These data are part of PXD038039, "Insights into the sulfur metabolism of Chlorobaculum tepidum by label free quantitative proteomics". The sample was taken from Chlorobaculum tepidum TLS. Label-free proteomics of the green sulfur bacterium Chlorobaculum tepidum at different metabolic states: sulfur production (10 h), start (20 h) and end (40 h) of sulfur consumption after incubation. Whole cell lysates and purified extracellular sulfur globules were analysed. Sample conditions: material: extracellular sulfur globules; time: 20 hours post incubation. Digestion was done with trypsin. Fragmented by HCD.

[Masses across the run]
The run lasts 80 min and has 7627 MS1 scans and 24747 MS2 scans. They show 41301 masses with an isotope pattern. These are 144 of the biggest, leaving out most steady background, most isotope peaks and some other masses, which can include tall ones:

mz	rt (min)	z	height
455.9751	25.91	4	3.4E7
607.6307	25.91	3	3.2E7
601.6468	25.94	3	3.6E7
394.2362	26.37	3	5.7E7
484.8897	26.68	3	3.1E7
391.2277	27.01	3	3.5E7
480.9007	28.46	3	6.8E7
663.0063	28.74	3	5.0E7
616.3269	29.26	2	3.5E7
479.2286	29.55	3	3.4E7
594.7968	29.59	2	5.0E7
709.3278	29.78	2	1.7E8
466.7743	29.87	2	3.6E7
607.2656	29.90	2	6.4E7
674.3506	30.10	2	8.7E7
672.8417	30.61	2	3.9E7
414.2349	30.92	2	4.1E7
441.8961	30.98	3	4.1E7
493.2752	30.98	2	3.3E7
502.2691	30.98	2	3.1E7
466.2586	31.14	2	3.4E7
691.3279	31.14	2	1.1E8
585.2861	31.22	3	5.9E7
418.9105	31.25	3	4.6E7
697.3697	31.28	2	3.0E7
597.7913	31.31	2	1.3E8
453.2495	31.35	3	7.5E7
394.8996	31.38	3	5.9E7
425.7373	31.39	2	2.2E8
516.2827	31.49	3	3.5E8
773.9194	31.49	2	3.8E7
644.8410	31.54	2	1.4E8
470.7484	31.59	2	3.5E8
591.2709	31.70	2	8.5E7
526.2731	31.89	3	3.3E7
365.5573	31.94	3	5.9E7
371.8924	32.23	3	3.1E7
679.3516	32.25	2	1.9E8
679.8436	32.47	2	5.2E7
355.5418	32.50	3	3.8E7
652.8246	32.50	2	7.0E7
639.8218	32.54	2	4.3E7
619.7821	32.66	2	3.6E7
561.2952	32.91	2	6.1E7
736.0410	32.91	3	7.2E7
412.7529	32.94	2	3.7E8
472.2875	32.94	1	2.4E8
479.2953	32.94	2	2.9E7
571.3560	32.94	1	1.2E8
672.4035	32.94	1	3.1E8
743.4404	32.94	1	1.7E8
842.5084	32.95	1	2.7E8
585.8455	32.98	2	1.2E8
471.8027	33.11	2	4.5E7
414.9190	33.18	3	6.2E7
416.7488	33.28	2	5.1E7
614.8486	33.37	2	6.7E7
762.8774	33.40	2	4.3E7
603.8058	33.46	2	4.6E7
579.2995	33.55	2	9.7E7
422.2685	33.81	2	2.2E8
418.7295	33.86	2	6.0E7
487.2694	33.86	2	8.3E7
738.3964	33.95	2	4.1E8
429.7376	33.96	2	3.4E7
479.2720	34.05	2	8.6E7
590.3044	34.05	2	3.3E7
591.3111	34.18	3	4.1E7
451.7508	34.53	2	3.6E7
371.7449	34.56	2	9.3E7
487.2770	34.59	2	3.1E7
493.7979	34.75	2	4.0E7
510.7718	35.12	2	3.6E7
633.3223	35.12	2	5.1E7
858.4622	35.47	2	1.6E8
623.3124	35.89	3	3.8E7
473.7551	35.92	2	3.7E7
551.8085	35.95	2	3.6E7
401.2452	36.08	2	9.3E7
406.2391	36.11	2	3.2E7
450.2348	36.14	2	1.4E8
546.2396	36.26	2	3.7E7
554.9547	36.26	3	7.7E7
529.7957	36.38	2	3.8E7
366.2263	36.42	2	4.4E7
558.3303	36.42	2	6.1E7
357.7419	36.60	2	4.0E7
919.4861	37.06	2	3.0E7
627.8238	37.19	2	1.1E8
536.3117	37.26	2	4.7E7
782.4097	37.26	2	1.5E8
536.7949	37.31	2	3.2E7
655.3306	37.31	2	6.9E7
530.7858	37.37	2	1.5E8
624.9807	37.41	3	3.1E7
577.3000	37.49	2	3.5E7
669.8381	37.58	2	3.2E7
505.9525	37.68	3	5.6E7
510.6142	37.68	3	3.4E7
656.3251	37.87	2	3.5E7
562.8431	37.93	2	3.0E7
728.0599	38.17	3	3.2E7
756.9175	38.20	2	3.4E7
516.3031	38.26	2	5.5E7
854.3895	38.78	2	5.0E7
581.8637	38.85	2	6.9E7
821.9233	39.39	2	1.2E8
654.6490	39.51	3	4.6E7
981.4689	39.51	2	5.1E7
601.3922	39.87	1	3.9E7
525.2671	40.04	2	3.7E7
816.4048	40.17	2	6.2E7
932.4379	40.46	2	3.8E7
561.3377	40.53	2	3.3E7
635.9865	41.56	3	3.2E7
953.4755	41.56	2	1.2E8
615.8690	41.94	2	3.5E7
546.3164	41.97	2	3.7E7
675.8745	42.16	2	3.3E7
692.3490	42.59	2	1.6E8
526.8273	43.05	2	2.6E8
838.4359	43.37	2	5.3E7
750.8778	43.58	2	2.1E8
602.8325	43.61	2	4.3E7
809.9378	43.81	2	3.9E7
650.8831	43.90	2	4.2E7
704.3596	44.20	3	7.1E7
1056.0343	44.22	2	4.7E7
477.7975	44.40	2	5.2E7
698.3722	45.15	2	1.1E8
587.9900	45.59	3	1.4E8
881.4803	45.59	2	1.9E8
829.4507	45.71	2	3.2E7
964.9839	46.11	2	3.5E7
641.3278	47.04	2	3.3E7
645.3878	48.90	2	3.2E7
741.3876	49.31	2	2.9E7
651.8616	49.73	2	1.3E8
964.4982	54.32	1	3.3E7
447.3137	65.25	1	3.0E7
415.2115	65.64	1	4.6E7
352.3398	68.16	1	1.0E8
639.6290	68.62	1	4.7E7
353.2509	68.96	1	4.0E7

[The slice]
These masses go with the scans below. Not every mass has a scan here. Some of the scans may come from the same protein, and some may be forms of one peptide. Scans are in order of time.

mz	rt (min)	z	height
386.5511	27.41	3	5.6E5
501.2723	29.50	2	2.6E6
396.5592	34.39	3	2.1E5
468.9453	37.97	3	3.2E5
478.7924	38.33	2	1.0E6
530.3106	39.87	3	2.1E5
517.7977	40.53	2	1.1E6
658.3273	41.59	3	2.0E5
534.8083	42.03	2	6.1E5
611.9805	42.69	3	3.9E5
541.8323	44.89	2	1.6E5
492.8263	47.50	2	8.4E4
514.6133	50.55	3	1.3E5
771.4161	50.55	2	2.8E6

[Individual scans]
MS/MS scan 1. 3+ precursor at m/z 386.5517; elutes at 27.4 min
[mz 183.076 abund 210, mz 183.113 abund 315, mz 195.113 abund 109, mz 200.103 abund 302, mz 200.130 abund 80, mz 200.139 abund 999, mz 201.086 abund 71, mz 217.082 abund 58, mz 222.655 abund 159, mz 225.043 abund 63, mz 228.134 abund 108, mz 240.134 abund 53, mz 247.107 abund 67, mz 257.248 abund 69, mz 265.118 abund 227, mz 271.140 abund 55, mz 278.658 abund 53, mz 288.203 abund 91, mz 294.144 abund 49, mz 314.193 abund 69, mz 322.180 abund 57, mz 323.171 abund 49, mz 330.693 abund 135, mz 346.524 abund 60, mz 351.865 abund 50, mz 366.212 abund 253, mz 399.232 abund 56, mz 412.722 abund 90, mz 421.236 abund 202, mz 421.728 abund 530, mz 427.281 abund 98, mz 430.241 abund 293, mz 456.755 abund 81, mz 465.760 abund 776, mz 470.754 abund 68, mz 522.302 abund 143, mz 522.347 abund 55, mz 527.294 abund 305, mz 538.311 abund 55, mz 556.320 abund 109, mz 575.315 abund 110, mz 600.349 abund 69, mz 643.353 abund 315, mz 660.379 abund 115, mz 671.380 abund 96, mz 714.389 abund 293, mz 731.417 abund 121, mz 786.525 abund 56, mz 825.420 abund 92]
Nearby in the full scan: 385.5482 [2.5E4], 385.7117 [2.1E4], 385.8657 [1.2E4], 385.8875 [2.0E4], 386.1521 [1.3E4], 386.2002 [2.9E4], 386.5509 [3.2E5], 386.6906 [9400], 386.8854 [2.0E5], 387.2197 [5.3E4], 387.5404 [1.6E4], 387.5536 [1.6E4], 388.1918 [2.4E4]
Interpretation: NLAQASEIRR (99%)
Source protein: NADH:ubiquinone reductase (non-electrogenic) (ndh, Q8KFF8)
Assignments:
| m/z | ion |
|---|---|
| 222.655 | y3²⁺ |
| 660.379 | y5 |
| 330.693 | y5²⁺ |
| 731.417 | y6 |
| 366.212 | y6²⁺ |
| 430.241 | y7²⁺ |
| 465.760 | y8²⁺ |
| 522.302 | y9²⁺ |
| 228.134 | b2 |
| 314.193 | y2-NH3 |
| 427.281 | y3-NH3 |
| 556.320 | y4-NH3 |
| 643.353 | y5-NH3 |
| 322.180 | y5-NH3²⁺ |
| 714.389 | y6-NH3 |
| 421.236 | y7-H2O²⁺ |
| 421.728 | y7-NH3²⁺ |
| 456.755 | y8-H2O²⁺ |
| 200.139 | a2 |
| 200.103 | int(AQ) |
| 217.082 | int(SE) |
| 271.140 | int(AQA) |
| 399.232 | int(EIR) |

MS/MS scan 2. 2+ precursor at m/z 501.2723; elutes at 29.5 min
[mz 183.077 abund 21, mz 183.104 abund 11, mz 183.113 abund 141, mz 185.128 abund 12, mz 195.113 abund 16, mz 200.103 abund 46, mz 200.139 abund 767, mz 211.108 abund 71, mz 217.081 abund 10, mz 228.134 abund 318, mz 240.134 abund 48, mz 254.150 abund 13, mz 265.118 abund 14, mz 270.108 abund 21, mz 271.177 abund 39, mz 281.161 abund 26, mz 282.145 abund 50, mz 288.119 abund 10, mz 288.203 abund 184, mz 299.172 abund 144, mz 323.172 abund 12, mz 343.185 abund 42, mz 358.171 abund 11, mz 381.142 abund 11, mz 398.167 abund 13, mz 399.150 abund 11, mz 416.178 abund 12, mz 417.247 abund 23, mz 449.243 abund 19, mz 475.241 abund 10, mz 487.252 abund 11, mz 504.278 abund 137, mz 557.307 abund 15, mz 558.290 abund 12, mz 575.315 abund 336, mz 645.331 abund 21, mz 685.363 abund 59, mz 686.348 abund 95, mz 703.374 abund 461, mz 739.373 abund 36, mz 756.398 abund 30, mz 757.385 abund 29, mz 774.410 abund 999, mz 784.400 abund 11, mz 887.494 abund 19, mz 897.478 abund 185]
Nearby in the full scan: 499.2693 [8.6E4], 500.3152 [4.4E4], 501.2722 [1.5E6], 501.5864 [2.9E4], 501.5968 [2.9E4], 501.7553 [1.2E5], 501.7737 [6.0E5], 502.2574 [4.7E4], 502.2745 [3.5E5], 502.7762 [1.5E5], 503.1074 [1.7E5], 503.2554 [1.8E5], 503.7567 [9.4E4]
Against scan 1, this peptide measures about 156.10 Da lighter. The peaks in common include scan 1's b2. Moved by the same mass: that scan's y5 to 504.278 (y4 here), y6 to 575.315 (y5 here).
Interpretation: NLAQASEIR (99%)
Source protein: NADH:ubiquinone reductase (non-electrogenic) (ndh, Q8KFF8)
Assignments:
| m/z | ion |
|---|---|
| 288.203 | y2 |
| 417.247 | y3 |
| 504.278 | y4 |
| 575.315 | y5 |
| 703.374 | y6 |
| 774.410 | y7 |
| 887.494 | y8 |
| 228.134 | b2 |
| 299.172 | b3 |
| 487.252 | y4-NH3 |
| 557.307 | y5-H2O |
| 558.290 | y5-NH3 |
| 685.363 | y6-H2O |
| 686.348 | y6-NH3 |
| 343.185 | y6-H2O²⁺ |
| 756.398 | y7-H2O |
| 757.385 | y7-NH3 |
| 211.108 | b2-NH3 |
| 281.161 | b3-H2O |
| 282.145 | b3-NH3 |
| 200.139 | a2 |
| 271.177 | a3 |
| 185.128 | int(LA) |
| 200.103 | int(AQ) |
| 217.081 | int(SE) |
| 270.108 | int(ASE-H2O) |
| 288.119 | int(ASE) |
| 358.171 | int(AQAS) |
| 416.178 | int(QASE) |

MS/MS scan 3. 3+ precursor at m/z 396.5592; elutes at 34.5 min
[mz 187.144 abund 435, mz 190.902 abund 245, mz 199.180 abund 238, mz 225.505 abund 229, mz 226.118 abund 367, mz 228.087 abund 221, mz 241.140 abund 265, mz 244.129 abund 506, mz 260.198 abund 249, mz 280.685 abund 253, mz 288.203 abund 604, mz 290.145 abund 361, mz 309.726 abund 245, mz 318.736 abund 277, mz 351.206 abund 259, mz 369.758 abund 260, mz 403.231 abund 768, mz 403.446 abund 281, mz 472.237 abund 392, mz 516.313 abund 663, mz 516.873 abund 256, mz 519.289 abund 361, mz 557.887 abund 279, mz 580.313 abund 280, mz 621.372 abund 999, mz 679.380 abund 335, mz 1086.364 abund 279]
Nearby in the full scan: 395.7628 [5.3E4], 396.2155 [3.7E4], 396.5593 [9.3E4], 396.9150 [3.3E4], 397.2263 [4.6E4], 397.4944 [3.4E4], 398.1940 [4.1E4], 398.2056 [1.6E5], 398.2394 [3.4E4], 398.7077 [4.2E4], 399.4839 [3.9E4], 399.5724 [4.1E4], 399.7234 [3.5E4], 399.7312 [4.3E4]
Interpretation: KDVEVTLIDR (99%)
Source protein: NADH:ubiquinone reductase (non-electrogenic) (ndh, Q8KFF8)
Assignments:
| m/z | ion |
|---|---|
| 290.145 | y2 |
| 403.231 | y3 |
| 516.313 | y4 |
| 244.129 | b2 |
| 472.237 | b4 |
| 226.118 | b2-H2O |

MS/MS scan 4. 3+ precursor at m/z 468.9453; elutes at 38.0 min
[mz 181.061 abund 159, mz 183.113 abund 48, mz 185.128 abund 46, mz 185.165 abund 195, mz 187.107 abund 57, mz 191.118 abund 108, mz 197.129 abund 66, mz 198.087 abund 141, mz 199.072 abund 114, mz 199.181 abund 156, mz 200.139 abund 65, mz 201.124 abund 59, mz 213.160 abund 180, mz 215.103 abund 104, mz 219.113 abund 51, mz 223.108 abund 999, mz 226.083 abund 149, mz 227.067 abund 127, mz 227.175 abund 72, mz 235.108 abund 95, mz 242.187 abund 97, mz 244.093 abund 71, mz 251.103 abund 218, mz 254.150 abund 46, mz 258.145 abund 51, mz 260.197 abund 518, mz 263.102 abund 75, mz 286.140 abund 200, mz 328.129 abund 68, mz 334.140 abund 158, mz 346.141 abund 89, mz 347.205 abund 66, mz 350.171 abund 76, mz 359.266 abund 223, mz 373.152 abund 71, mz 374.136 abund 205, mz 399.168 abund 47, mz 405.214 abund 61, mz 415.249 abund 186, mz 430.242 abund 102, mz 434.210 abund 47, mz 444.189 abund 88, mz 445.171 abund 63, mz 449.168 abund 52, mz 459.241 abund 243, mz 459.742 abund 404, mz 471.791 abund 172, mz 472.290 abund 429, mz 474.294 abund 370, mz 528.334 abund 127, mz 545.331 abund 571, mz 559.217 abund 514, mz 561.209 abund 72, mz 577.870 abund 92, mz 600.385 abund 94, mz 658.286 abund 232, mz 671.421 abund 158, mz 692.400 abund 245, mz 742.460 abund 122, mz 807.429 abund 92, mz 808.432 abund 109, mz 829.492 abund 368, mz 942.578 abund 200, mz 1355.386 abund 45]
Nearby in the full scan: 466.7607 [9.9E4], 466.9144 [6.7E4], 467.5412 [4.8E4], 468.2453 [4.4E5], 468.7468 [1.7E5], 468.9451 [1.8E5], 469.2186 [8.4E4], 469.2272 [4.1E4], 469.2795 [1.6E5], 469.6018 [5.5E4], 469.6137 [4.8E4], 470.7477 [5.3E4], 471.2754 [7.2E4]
Interpretation: SYVLLSAAKPISR (99%)
Source protein: Membrane protein, putative (CT0488, Q8KF44)
Assignments:
| m/z | ion |
|---|---|
| 472.290 | y4 |
| 600.385 | y5 |
| 671.421 | y6 |
| 742.460 | y7 |
| 829.492 | y8 |
| 415.249 | y8²⁺ |
| 942.578 | y9 |
| 471.791 | y9²⁺ |
| 528.334 | y10²⁺ |
| 577.870 | y11²⁺ |
| 251.103 | b2 |
| 350.171 | b3 |
| 223.108 | a2 |
Another precursor seems to contribute: QDFADVLK (2+, m/z 468.25): b2 244.093, y2 260.197, y3 359.266, y4 474.294, y5 545.331, y6 692.400, y7 807.429

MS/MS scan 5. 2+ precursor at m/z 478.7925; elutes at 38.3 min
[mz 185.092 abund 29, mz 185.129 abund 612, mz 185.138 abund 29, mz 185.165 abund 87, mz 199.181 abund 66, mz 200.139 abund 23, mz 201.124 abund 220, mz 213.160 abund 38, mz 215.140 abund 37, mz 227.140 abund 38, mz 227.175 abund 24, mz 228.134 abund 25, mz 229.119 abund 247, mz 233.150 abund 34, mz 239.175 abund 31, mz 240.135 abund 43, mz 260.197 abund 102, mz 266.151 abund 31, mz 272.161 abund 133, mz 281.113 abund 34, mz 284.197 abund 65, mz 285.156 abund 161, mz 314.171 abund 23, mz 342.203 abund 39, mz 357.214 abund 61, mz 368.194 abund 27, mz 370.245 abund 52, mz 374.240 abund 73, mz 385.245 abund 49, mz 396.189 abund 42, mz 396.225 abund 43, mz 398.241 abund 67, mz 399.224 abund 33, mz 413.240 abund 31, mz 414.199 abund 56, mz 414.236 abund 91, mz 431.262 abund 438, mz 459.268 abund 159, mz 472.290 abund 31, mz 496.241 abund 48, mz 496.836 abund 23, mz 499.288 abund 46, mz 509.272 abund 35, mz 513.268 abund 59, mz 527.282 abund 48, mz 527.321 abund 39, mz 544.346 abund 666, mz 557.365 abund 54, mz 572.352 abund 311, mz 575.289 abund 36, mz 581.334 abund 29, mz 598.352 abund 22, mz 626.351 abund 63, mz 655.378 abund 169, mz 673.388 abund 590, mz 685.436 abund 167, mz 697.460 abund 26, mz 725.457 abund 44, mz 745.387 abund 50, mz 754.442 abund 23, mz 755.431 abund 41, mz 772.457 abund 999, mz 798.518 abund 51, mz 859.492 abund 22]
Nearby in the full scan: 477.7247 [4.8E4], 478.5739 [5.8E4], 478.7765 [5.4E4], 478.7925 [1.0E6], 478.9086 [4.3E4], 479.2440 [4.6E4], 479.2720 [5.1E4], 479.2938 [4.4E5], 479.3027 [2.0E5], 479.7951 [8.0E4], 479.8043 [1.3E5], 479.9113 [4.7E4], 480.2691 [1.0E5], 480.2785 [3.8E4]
Interpretation: AIVEIGNLK (99%)
Source protein: NADH:ubiquinone reductase (non-electrogenic) (ndh, Q8KFF8)
Assignments:
| m/z | ion |
|---|---|
| 260.197 | y2 |
| 374.240 | y3 |
| 431.262 | y4 |
| 544.346 | y5 |
| 673.388 | y6 |
| 772.457 | y7 |
| 185.129 | b2 |
| 284.197 | b3 |
| 413.240 | b4 |
| 357.214 | y3-NH3 |
| 414.236 | y4-NH3 |
| 527.321 | y5-NH3 |
| 655.378 | y6-H2O |
| 754.442 | y7-H2O |
| 755.431 | y7-NH3 |
| 385.245 | a4 |
| 185.165 | int(IV-CO) |
| 200.139 | int(NL-CO) |
| 201.124 | int(VE-CO) |
| 213.160 | int(IV) |
| 228.134 | int(NL) |
| 229.119 | int(VE) |
| 285.156 | int(IGN) |
| 342.203 | int(IVE) |
| 398.241 | int(IGNL) |
| 399.224 | int(VEIG) |
| 414.199 | int(EIGN) |

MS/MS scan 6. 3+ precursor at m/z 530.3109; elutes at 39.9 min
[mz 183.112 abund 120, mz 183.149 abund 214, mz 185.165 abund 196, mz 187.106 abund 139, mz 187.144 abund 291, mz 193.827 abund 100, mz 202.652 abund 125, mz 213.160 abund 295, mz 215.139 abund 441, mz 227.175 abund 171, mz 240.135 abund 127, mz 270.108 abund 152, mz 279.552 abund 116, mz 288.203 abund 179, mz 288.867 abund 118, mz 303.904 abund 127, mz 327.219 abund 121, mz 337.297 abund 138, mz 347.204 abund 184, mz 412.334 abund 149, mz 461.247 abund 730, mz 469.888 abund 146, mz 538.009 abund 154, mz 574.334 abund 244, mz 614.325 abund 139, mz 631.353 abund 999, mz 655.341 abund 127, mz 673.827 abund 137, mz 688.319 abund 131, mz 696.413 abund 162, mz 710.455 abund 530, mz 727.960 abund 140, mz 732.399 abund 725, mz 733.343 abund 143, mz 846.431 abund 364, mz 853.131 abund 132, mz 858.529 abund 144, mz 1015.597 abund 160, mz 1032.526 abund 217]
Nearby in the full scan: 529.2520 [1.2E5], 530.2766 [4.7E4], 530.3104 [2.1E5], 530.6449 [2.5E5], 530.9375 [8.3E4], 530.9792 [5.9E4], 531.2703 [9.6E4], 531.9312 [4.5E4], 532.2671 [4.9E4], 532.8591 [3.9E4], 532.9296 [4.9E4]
Interpretation: KVVIVGGGFTGLNTAR (90%)
Source protein: NADH:ubiquinone reductase (non-electrogenic) (ndh, Q8KFF8)
Assignments:
| m/z | ion |
|---|---|
| 347.204 | y3 |
| 461.247 | y4 |
| 574.334 | y5 |
| 631.353 | y6 |
| 732.399 | y7 |
| 327.219 | b7²⁺ |
| 710.455 | b8 |
| 1015.597 | b11 |
| 614.325 | y6-NH3 |
| 1032.526 | y11-H2O |
| 185.165 | int(VI-CO) |
| 213.160 | int(VI) |

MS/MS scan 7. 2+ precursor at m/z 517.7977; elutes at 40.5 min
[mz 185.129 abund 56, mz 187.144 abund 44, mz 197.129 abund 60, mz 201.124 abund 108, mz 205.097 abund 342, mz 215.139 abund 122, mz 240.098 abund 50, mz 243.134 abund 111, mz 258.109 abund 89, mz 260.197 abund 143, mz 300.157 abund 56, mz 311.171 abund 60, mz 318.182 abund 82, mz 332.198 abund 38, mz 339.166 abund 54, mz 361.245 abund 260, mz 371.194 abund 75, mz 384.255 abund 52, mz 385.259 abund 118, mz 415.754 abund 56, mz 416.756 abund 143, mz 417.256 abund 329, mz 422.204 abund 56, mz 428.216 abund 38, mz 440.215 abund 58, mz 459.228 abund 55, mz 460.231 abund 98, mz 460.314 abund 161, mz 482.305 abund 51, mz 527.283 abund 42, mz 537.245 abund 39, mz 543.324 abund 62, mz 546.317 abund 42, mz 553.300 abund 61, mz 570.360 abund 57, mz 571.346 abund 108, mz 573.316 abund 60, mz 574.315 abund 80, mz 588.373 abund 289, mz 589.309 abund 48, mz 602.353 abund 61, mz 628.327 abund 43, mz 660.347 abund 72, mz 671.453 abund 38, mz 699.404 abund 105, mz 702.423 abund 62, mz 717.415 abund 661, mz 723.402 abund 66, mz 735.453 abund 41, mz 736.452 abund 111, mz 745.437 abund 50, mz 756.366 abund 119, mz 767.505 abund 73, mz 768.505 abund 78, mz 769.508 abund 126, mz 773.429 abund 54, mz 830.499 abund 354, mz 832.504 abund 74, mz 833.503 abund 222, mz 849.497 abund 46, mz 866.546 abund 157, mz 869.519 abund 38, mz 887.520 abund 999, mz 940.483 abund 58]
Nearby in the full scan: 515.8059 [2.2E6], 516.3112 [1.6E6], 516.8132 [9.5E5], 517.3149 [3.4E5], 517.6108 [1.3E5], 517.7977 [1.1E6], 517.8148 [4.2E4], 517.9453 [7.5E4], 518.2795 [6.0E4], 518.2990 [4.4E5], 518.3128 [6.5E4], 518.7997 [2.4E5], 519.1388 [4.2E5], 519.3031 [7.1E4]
Interpretation: FGLEQVTLK (99%)
Source protein: Membrane protein, putative (CT0488, Q8KF44)
Assignments:
| m/z | ion |
|---|---|
| 260.197 | y2 |
| 361.245 | y3 |
| 460.314 | y4 |
| 588.373 | y5 |
| 717.415 | y6 |
| 830.499 | y7 |
| 415.754 | y7²⁺ |
| 887.520 | y8 |
| 205.097 | b2 |
| 318.182 | b3 |
| 570.360 | y5-H2O |
| 571.346 | y5-NH3 |
| 699.404 | y6-H2O |
| 187.144 | int(TL-CO) |
| 197.129 | int(TL-H2O) |
| 201.124 | int(VT) |
| 215.139 | int(TL) |
| 240.098 | int(EQ-H2O) |
| 243.134 | int(LE) |
| 258.109 | int(EQ) |
| 300.157 | int(GLE) |
| 371.194 | int(LEQ) |
| 428.216 | int(GLEQ) |

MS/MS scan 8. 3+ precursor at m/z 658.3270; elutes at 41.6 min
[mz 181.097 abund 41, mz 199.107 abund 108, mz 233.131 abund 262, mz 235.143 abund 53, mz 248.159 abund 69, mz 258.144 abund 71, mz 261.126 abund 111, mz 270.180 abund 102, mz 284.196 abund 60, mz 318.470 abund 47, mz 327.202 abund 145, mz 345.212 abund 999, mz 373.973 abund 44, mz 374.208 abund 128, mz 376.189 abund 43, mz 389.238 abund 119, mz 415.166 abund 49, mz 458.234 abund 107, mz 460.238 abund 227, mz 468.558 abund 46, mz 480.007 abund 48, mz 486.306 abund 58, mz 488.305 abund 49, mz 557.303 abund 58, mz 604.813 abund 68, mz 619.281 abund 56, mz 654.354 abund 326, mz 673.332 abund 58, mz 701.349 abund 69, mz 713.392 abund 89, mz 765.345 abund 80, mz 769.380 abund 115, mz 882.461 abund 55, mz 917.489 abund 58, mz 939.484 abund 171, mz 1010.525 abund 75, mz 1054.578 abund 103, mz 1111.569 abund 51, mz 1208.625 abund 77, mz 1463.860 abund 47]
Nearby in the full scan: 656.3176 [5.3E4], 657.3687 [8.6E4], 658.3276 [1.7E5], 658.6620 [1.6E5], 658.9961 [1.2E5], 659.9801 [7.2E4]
Interpretation: M[Oxidation]ILFDEPTAGLDPVSSHK (99%)
Source protein: ABC transporter, ATP-binding protein (CT0326, Q8KFK0)
Assignments:
| m/z | ion |
|---|---|
| 458.234 | y4 |
| 557.303 | y5 |
| 654.354 | y6 |
| 769.380 | y7 |
| 882.461 | y8 |
| 939.484 | y9 |
| 1010.525 | y10 |
| 1111.569 | y11 |
| 1208.625 | y12 |
| 604.813 | y12²⁺ |
| 261.126 | b2 |
| 374.208 | b3 |
| 765.345 | b6 |
| 376.189 | y7-H2O²⁺ |
| 701.349 | b6-CH4SO |
| 233.131 | a2 |

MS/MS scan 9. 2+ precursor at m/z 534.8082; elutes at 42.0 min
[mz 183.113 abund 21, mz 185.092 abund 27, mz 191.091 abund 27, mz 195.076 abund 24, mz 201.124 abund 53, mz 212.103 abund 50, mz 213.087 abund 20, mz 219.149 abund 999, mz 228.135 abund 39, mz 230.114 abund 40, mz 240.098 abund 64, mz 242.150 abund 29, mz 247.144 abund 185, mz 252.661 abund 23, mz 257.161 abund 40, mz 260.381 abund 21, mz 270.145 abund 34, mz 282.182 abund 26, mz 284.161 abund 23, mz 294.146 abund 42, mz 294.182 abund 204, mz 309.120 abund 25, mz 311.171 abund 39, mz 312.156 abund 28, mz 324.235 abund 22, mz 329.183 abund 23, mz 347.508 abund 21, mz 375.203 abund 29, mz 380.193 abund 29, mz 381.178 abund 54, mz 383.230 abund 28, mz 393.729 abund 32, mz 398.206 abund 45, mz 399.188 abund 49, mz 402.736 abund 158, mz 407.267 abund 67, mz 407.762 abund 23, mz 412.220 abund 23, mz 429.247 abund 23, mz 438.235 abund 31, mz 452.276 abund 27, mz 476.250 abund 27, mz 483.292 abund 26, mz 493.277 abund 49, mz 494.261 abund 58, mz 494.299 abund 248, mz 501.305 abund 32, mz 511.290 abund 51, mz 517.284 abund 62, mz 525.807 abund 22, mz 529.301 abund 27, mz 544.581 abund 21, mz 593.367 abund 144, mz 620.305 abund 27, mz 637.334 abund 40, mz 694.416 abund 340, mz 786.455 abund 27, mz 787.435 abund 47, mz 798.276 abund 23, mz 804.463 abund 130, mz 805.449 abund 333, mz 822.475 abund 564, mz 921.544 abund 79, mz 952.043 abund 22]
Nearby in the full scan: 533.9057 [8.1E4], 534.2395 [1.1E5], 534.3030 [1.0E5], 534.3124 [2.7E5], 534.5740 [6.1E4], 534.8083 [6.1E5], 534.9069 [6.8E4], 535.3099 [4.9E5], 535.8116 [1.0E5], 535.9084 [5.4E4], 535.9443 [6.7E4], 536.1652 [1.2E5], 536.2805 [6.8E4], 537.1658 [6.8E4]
Interpretation: FVQTVSLFK (99%)
Source protein: Membrane protein, putative (CT0488, Q8KF44)
Assignments:
| m/z | ion |
|---|---|
| 294.182 | y2 |
| 407.267 | y3 |
| 494.299 | y4 |
| 593.367 | y5 |
| 694.416 | y6 |
| 822.475 | y7 |
| 921.544 | y8 |
| 247.144 | b2 |
| 375.203 | b3 |
| 476.250 | b4 |
| 804.463 | y7-H2O |
| 805.449 | y7-NH3 |
| 402.736 | y7-H2O²⁺ |
| 219.149 | a2 |
| 525.807 | prec-H2O²⁺ |
| 183.113 | int(TV-H2O) |
| 201.124 | int(TV) |
| 212.103 | int(QT-H2O) |
| 228.135 | int(VQ) |
| 230.114 | int(QT) |
| 311.171 | int(VQT-H2O) |
| 329.183 | int(VQT) |

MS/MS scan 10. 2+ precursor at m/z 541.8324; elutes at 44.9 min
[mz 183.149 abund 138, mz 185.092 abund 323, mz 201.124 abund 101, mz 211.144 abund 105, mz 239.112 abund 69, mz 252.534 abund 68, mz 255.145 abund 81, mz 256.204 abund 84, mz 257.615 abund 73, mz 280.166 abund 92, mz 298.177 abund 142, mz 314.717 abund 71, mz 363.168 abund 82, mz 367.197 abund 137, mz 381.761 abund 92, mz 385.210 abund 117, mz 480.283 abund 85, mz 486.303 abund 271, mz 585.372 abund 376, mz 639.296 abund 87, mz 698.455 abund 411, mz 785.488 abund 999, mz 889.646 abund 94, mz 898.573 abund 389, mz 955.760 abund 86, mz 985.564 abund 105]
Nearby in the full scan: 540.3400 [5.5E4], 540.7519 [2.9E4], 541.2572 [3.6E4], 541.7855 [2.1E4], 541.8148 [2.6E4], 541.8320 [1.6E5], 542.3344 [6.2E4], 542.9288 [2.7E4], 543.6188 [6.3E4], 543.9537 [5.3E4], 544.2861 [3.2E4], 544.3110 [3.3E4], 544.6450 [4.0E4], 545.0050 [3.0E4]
Interpretation: SPLSLVLTPR (99%)
Source protein: Tyrosine recombinase XerC (xerC, Q8KBZ5)
Assignments:
| m/z | ion |
|---|---|
| 486.303 | y4 |
| 585.372 | y5 |
| 698.455 | y6 |
| 785.488 | y7 |
| 898.573 | y8 |
| 185.092 | b2 |
| 298.177 | b3 |
| 385.210 | b4 |
| 255.145 | y2-NH3 |
| 280.166 | b3-H2O |
| 367.197 | b4-H2O |
| 480.283 | b5-H2O |
| 183.149 | int(PL-CO) |
| 201.124 | int(LS) |
| 211.144 | int(PL) |

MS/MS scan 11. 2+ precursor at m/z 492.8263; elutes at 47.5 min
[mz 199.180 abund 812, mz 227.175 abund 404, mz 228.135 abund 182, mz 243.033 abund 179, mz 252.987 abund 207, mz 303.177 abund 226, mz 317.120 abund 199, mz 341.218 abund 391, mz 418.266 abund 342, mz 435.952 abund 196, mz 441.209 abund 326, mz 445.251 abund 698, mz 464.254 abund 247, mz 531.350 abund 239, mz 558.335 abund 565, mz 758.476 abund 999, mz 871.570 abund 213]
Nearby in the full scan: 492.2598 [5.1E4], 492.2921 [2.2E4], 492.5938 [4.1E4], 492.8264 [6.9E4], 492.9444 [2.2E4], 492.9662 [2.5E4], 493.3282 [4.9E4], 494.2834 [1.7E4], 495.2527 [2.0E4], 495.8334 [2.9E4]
Interpretation: ILNLIASLK (99%)
Source protein: ABC transporter, ATP-binding protein (CT0326, Q8KFK0)
Assignments:
| m/z | ion |
|---|---|
| 418.266 | y4 |
| 531.350 | y5 |
| 758.476 | y7 |
| 227.175 | b2 |
| 341.218 | b3 |
| 199.180 | a2 |
| 228.135 | int(LN) |

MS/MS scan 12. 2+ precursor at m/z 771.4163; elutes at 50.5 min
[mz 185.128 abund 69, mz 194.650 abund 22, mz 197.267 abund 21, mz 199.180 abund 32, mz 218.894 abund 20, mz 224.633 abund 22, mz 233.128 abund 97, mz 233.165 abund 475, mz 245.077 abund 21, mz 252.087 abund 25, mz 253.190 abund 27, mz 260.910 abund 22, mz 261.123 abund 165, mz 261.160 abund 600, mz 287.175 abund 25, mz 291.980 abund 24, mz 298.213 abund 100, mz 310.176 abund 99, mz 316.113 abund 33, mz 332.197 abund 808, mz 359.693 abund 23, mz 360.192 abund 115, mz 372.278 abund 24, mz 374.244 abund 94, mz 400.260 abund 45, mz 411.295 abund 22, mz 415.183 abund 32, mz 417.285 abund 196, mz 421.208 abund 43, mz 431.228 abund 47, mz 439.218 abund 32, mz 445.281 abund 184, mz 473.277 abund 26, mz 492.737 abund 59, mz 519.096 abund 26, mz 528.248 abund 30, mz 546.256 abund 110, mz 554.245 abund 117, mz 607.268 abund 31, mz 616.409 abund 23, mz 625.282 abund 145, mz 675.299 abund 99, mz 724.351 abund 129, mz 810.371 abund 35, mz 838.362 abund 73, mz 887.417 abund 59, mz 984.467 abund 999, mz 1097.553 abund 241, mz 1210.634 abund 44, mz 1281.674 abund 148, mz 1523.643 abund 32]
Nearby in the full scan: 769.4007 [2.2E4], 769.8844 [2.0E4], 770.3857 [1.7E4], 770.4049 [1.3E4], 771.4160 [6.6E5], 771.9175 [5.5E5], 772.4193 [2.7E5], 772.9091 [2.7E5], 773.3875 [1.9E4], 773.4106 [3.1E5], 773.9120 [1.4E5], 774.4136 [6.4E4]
Interpretation: FLAIIPYVADEYK (99%)
Source protein: Small ribosomal subunit protein bS18 (rpsR, Q8KAM3)
Assignments:
| m/z | ion |
|---|---|
| 310.176 | y2 |
| 439.218 | y3 |
| 554.245 | y4 |
| 625.282 | y5 |
| 724.351 | y6 |
| 887.417 | y7 |
| 984.467 | y8 |
| 492.737 | y8²⁺ |
| 1097.553 | y9 |
| 1210.634 | y10 |
| 1281.674 | y11 |
| 261.160 | b2 |
| 332.197 | b3 |
| 445.281 | b4 |
| 421.208 | y3-H2O |
| 607.268 | y5-H2O |
| 233.165 | a2 |
| 417.285 | a4 |
| 185.128 | int(LA) |
| 233.128 | int(PY-CO) |
| 245.077 | int(DE) |
| 261.123 | int(PY) |
| 298.213 | int(LAI) |
| 316.113 | int(ADE) |
| 360.192 | int(PYV) |
| 411.295 | int(LAII) |
| 415.183 | int(VADE) |
| 431.228 | int(PYVA) |
| 473.277 | int(IPYV) |
| 546.256 | int(PYVAD) |
| 675.299 | int(PYVADE) |

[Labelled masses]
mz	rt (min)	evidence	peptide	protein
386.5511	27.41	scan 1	NLAQASEIRR	ndh
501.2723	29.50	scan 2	NLAQASEIR	ndh
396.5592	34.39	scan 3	KDVEVTLIDR	ndh
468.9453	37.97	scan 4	SYVLLSAAKPISR	Membrane protein, putative (Q8KF44)
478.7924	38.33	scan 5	AIVEIGNLK	ndh
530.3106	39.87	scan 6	KVVIVGGGFTGLNTAR	ndh
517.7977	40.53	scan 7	FGLEQVTLK	Membrane protein, putative (Q8KF44)
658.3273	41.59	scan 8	M[Oxidation]ILFDEPTAGLDPVSSHK	ABC transporter, ATP-binding protein (Q8KFK0)
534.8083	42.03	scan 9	FVQTVSLFK	Membrane protein, putative (Q8KF44)
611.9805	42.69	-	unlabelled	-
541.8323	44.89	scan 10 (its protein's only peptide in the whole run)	SPLSLVLTPR	xerC (rests on one peptide)
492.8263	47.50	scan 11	ILNLIASLK	ABC transporter, ATP-binding protein (Q8KFK0)
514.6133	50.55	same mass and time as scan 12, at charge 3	FLAIIPYVADEYK	rpsR
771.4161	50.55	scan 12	FLAIIPYVADEYK	rpsR

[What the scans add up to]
- Scans 1, 2, 3, 5 and 6: 5 peptides of NADH:ubiquinone reductase (non-electrogenic) (ndh, Q8KFF8). These scans cover residues 4-19, 25-34, 125-134 and 356-364 of its 430 residues.
- Scans 4, 7 and 9: 3 peptides of Membrane protein, putative (CT0488, Q8KF44). These scans cover residues 258-266, 306-314 and 405-417 of its 441 residues.
- Scans 8 and 11: 2 peptides of ABC transporter, ATP-binding protein (CT0326, Q8KFK0). These scans cover residues 158-184 of its 244 residues.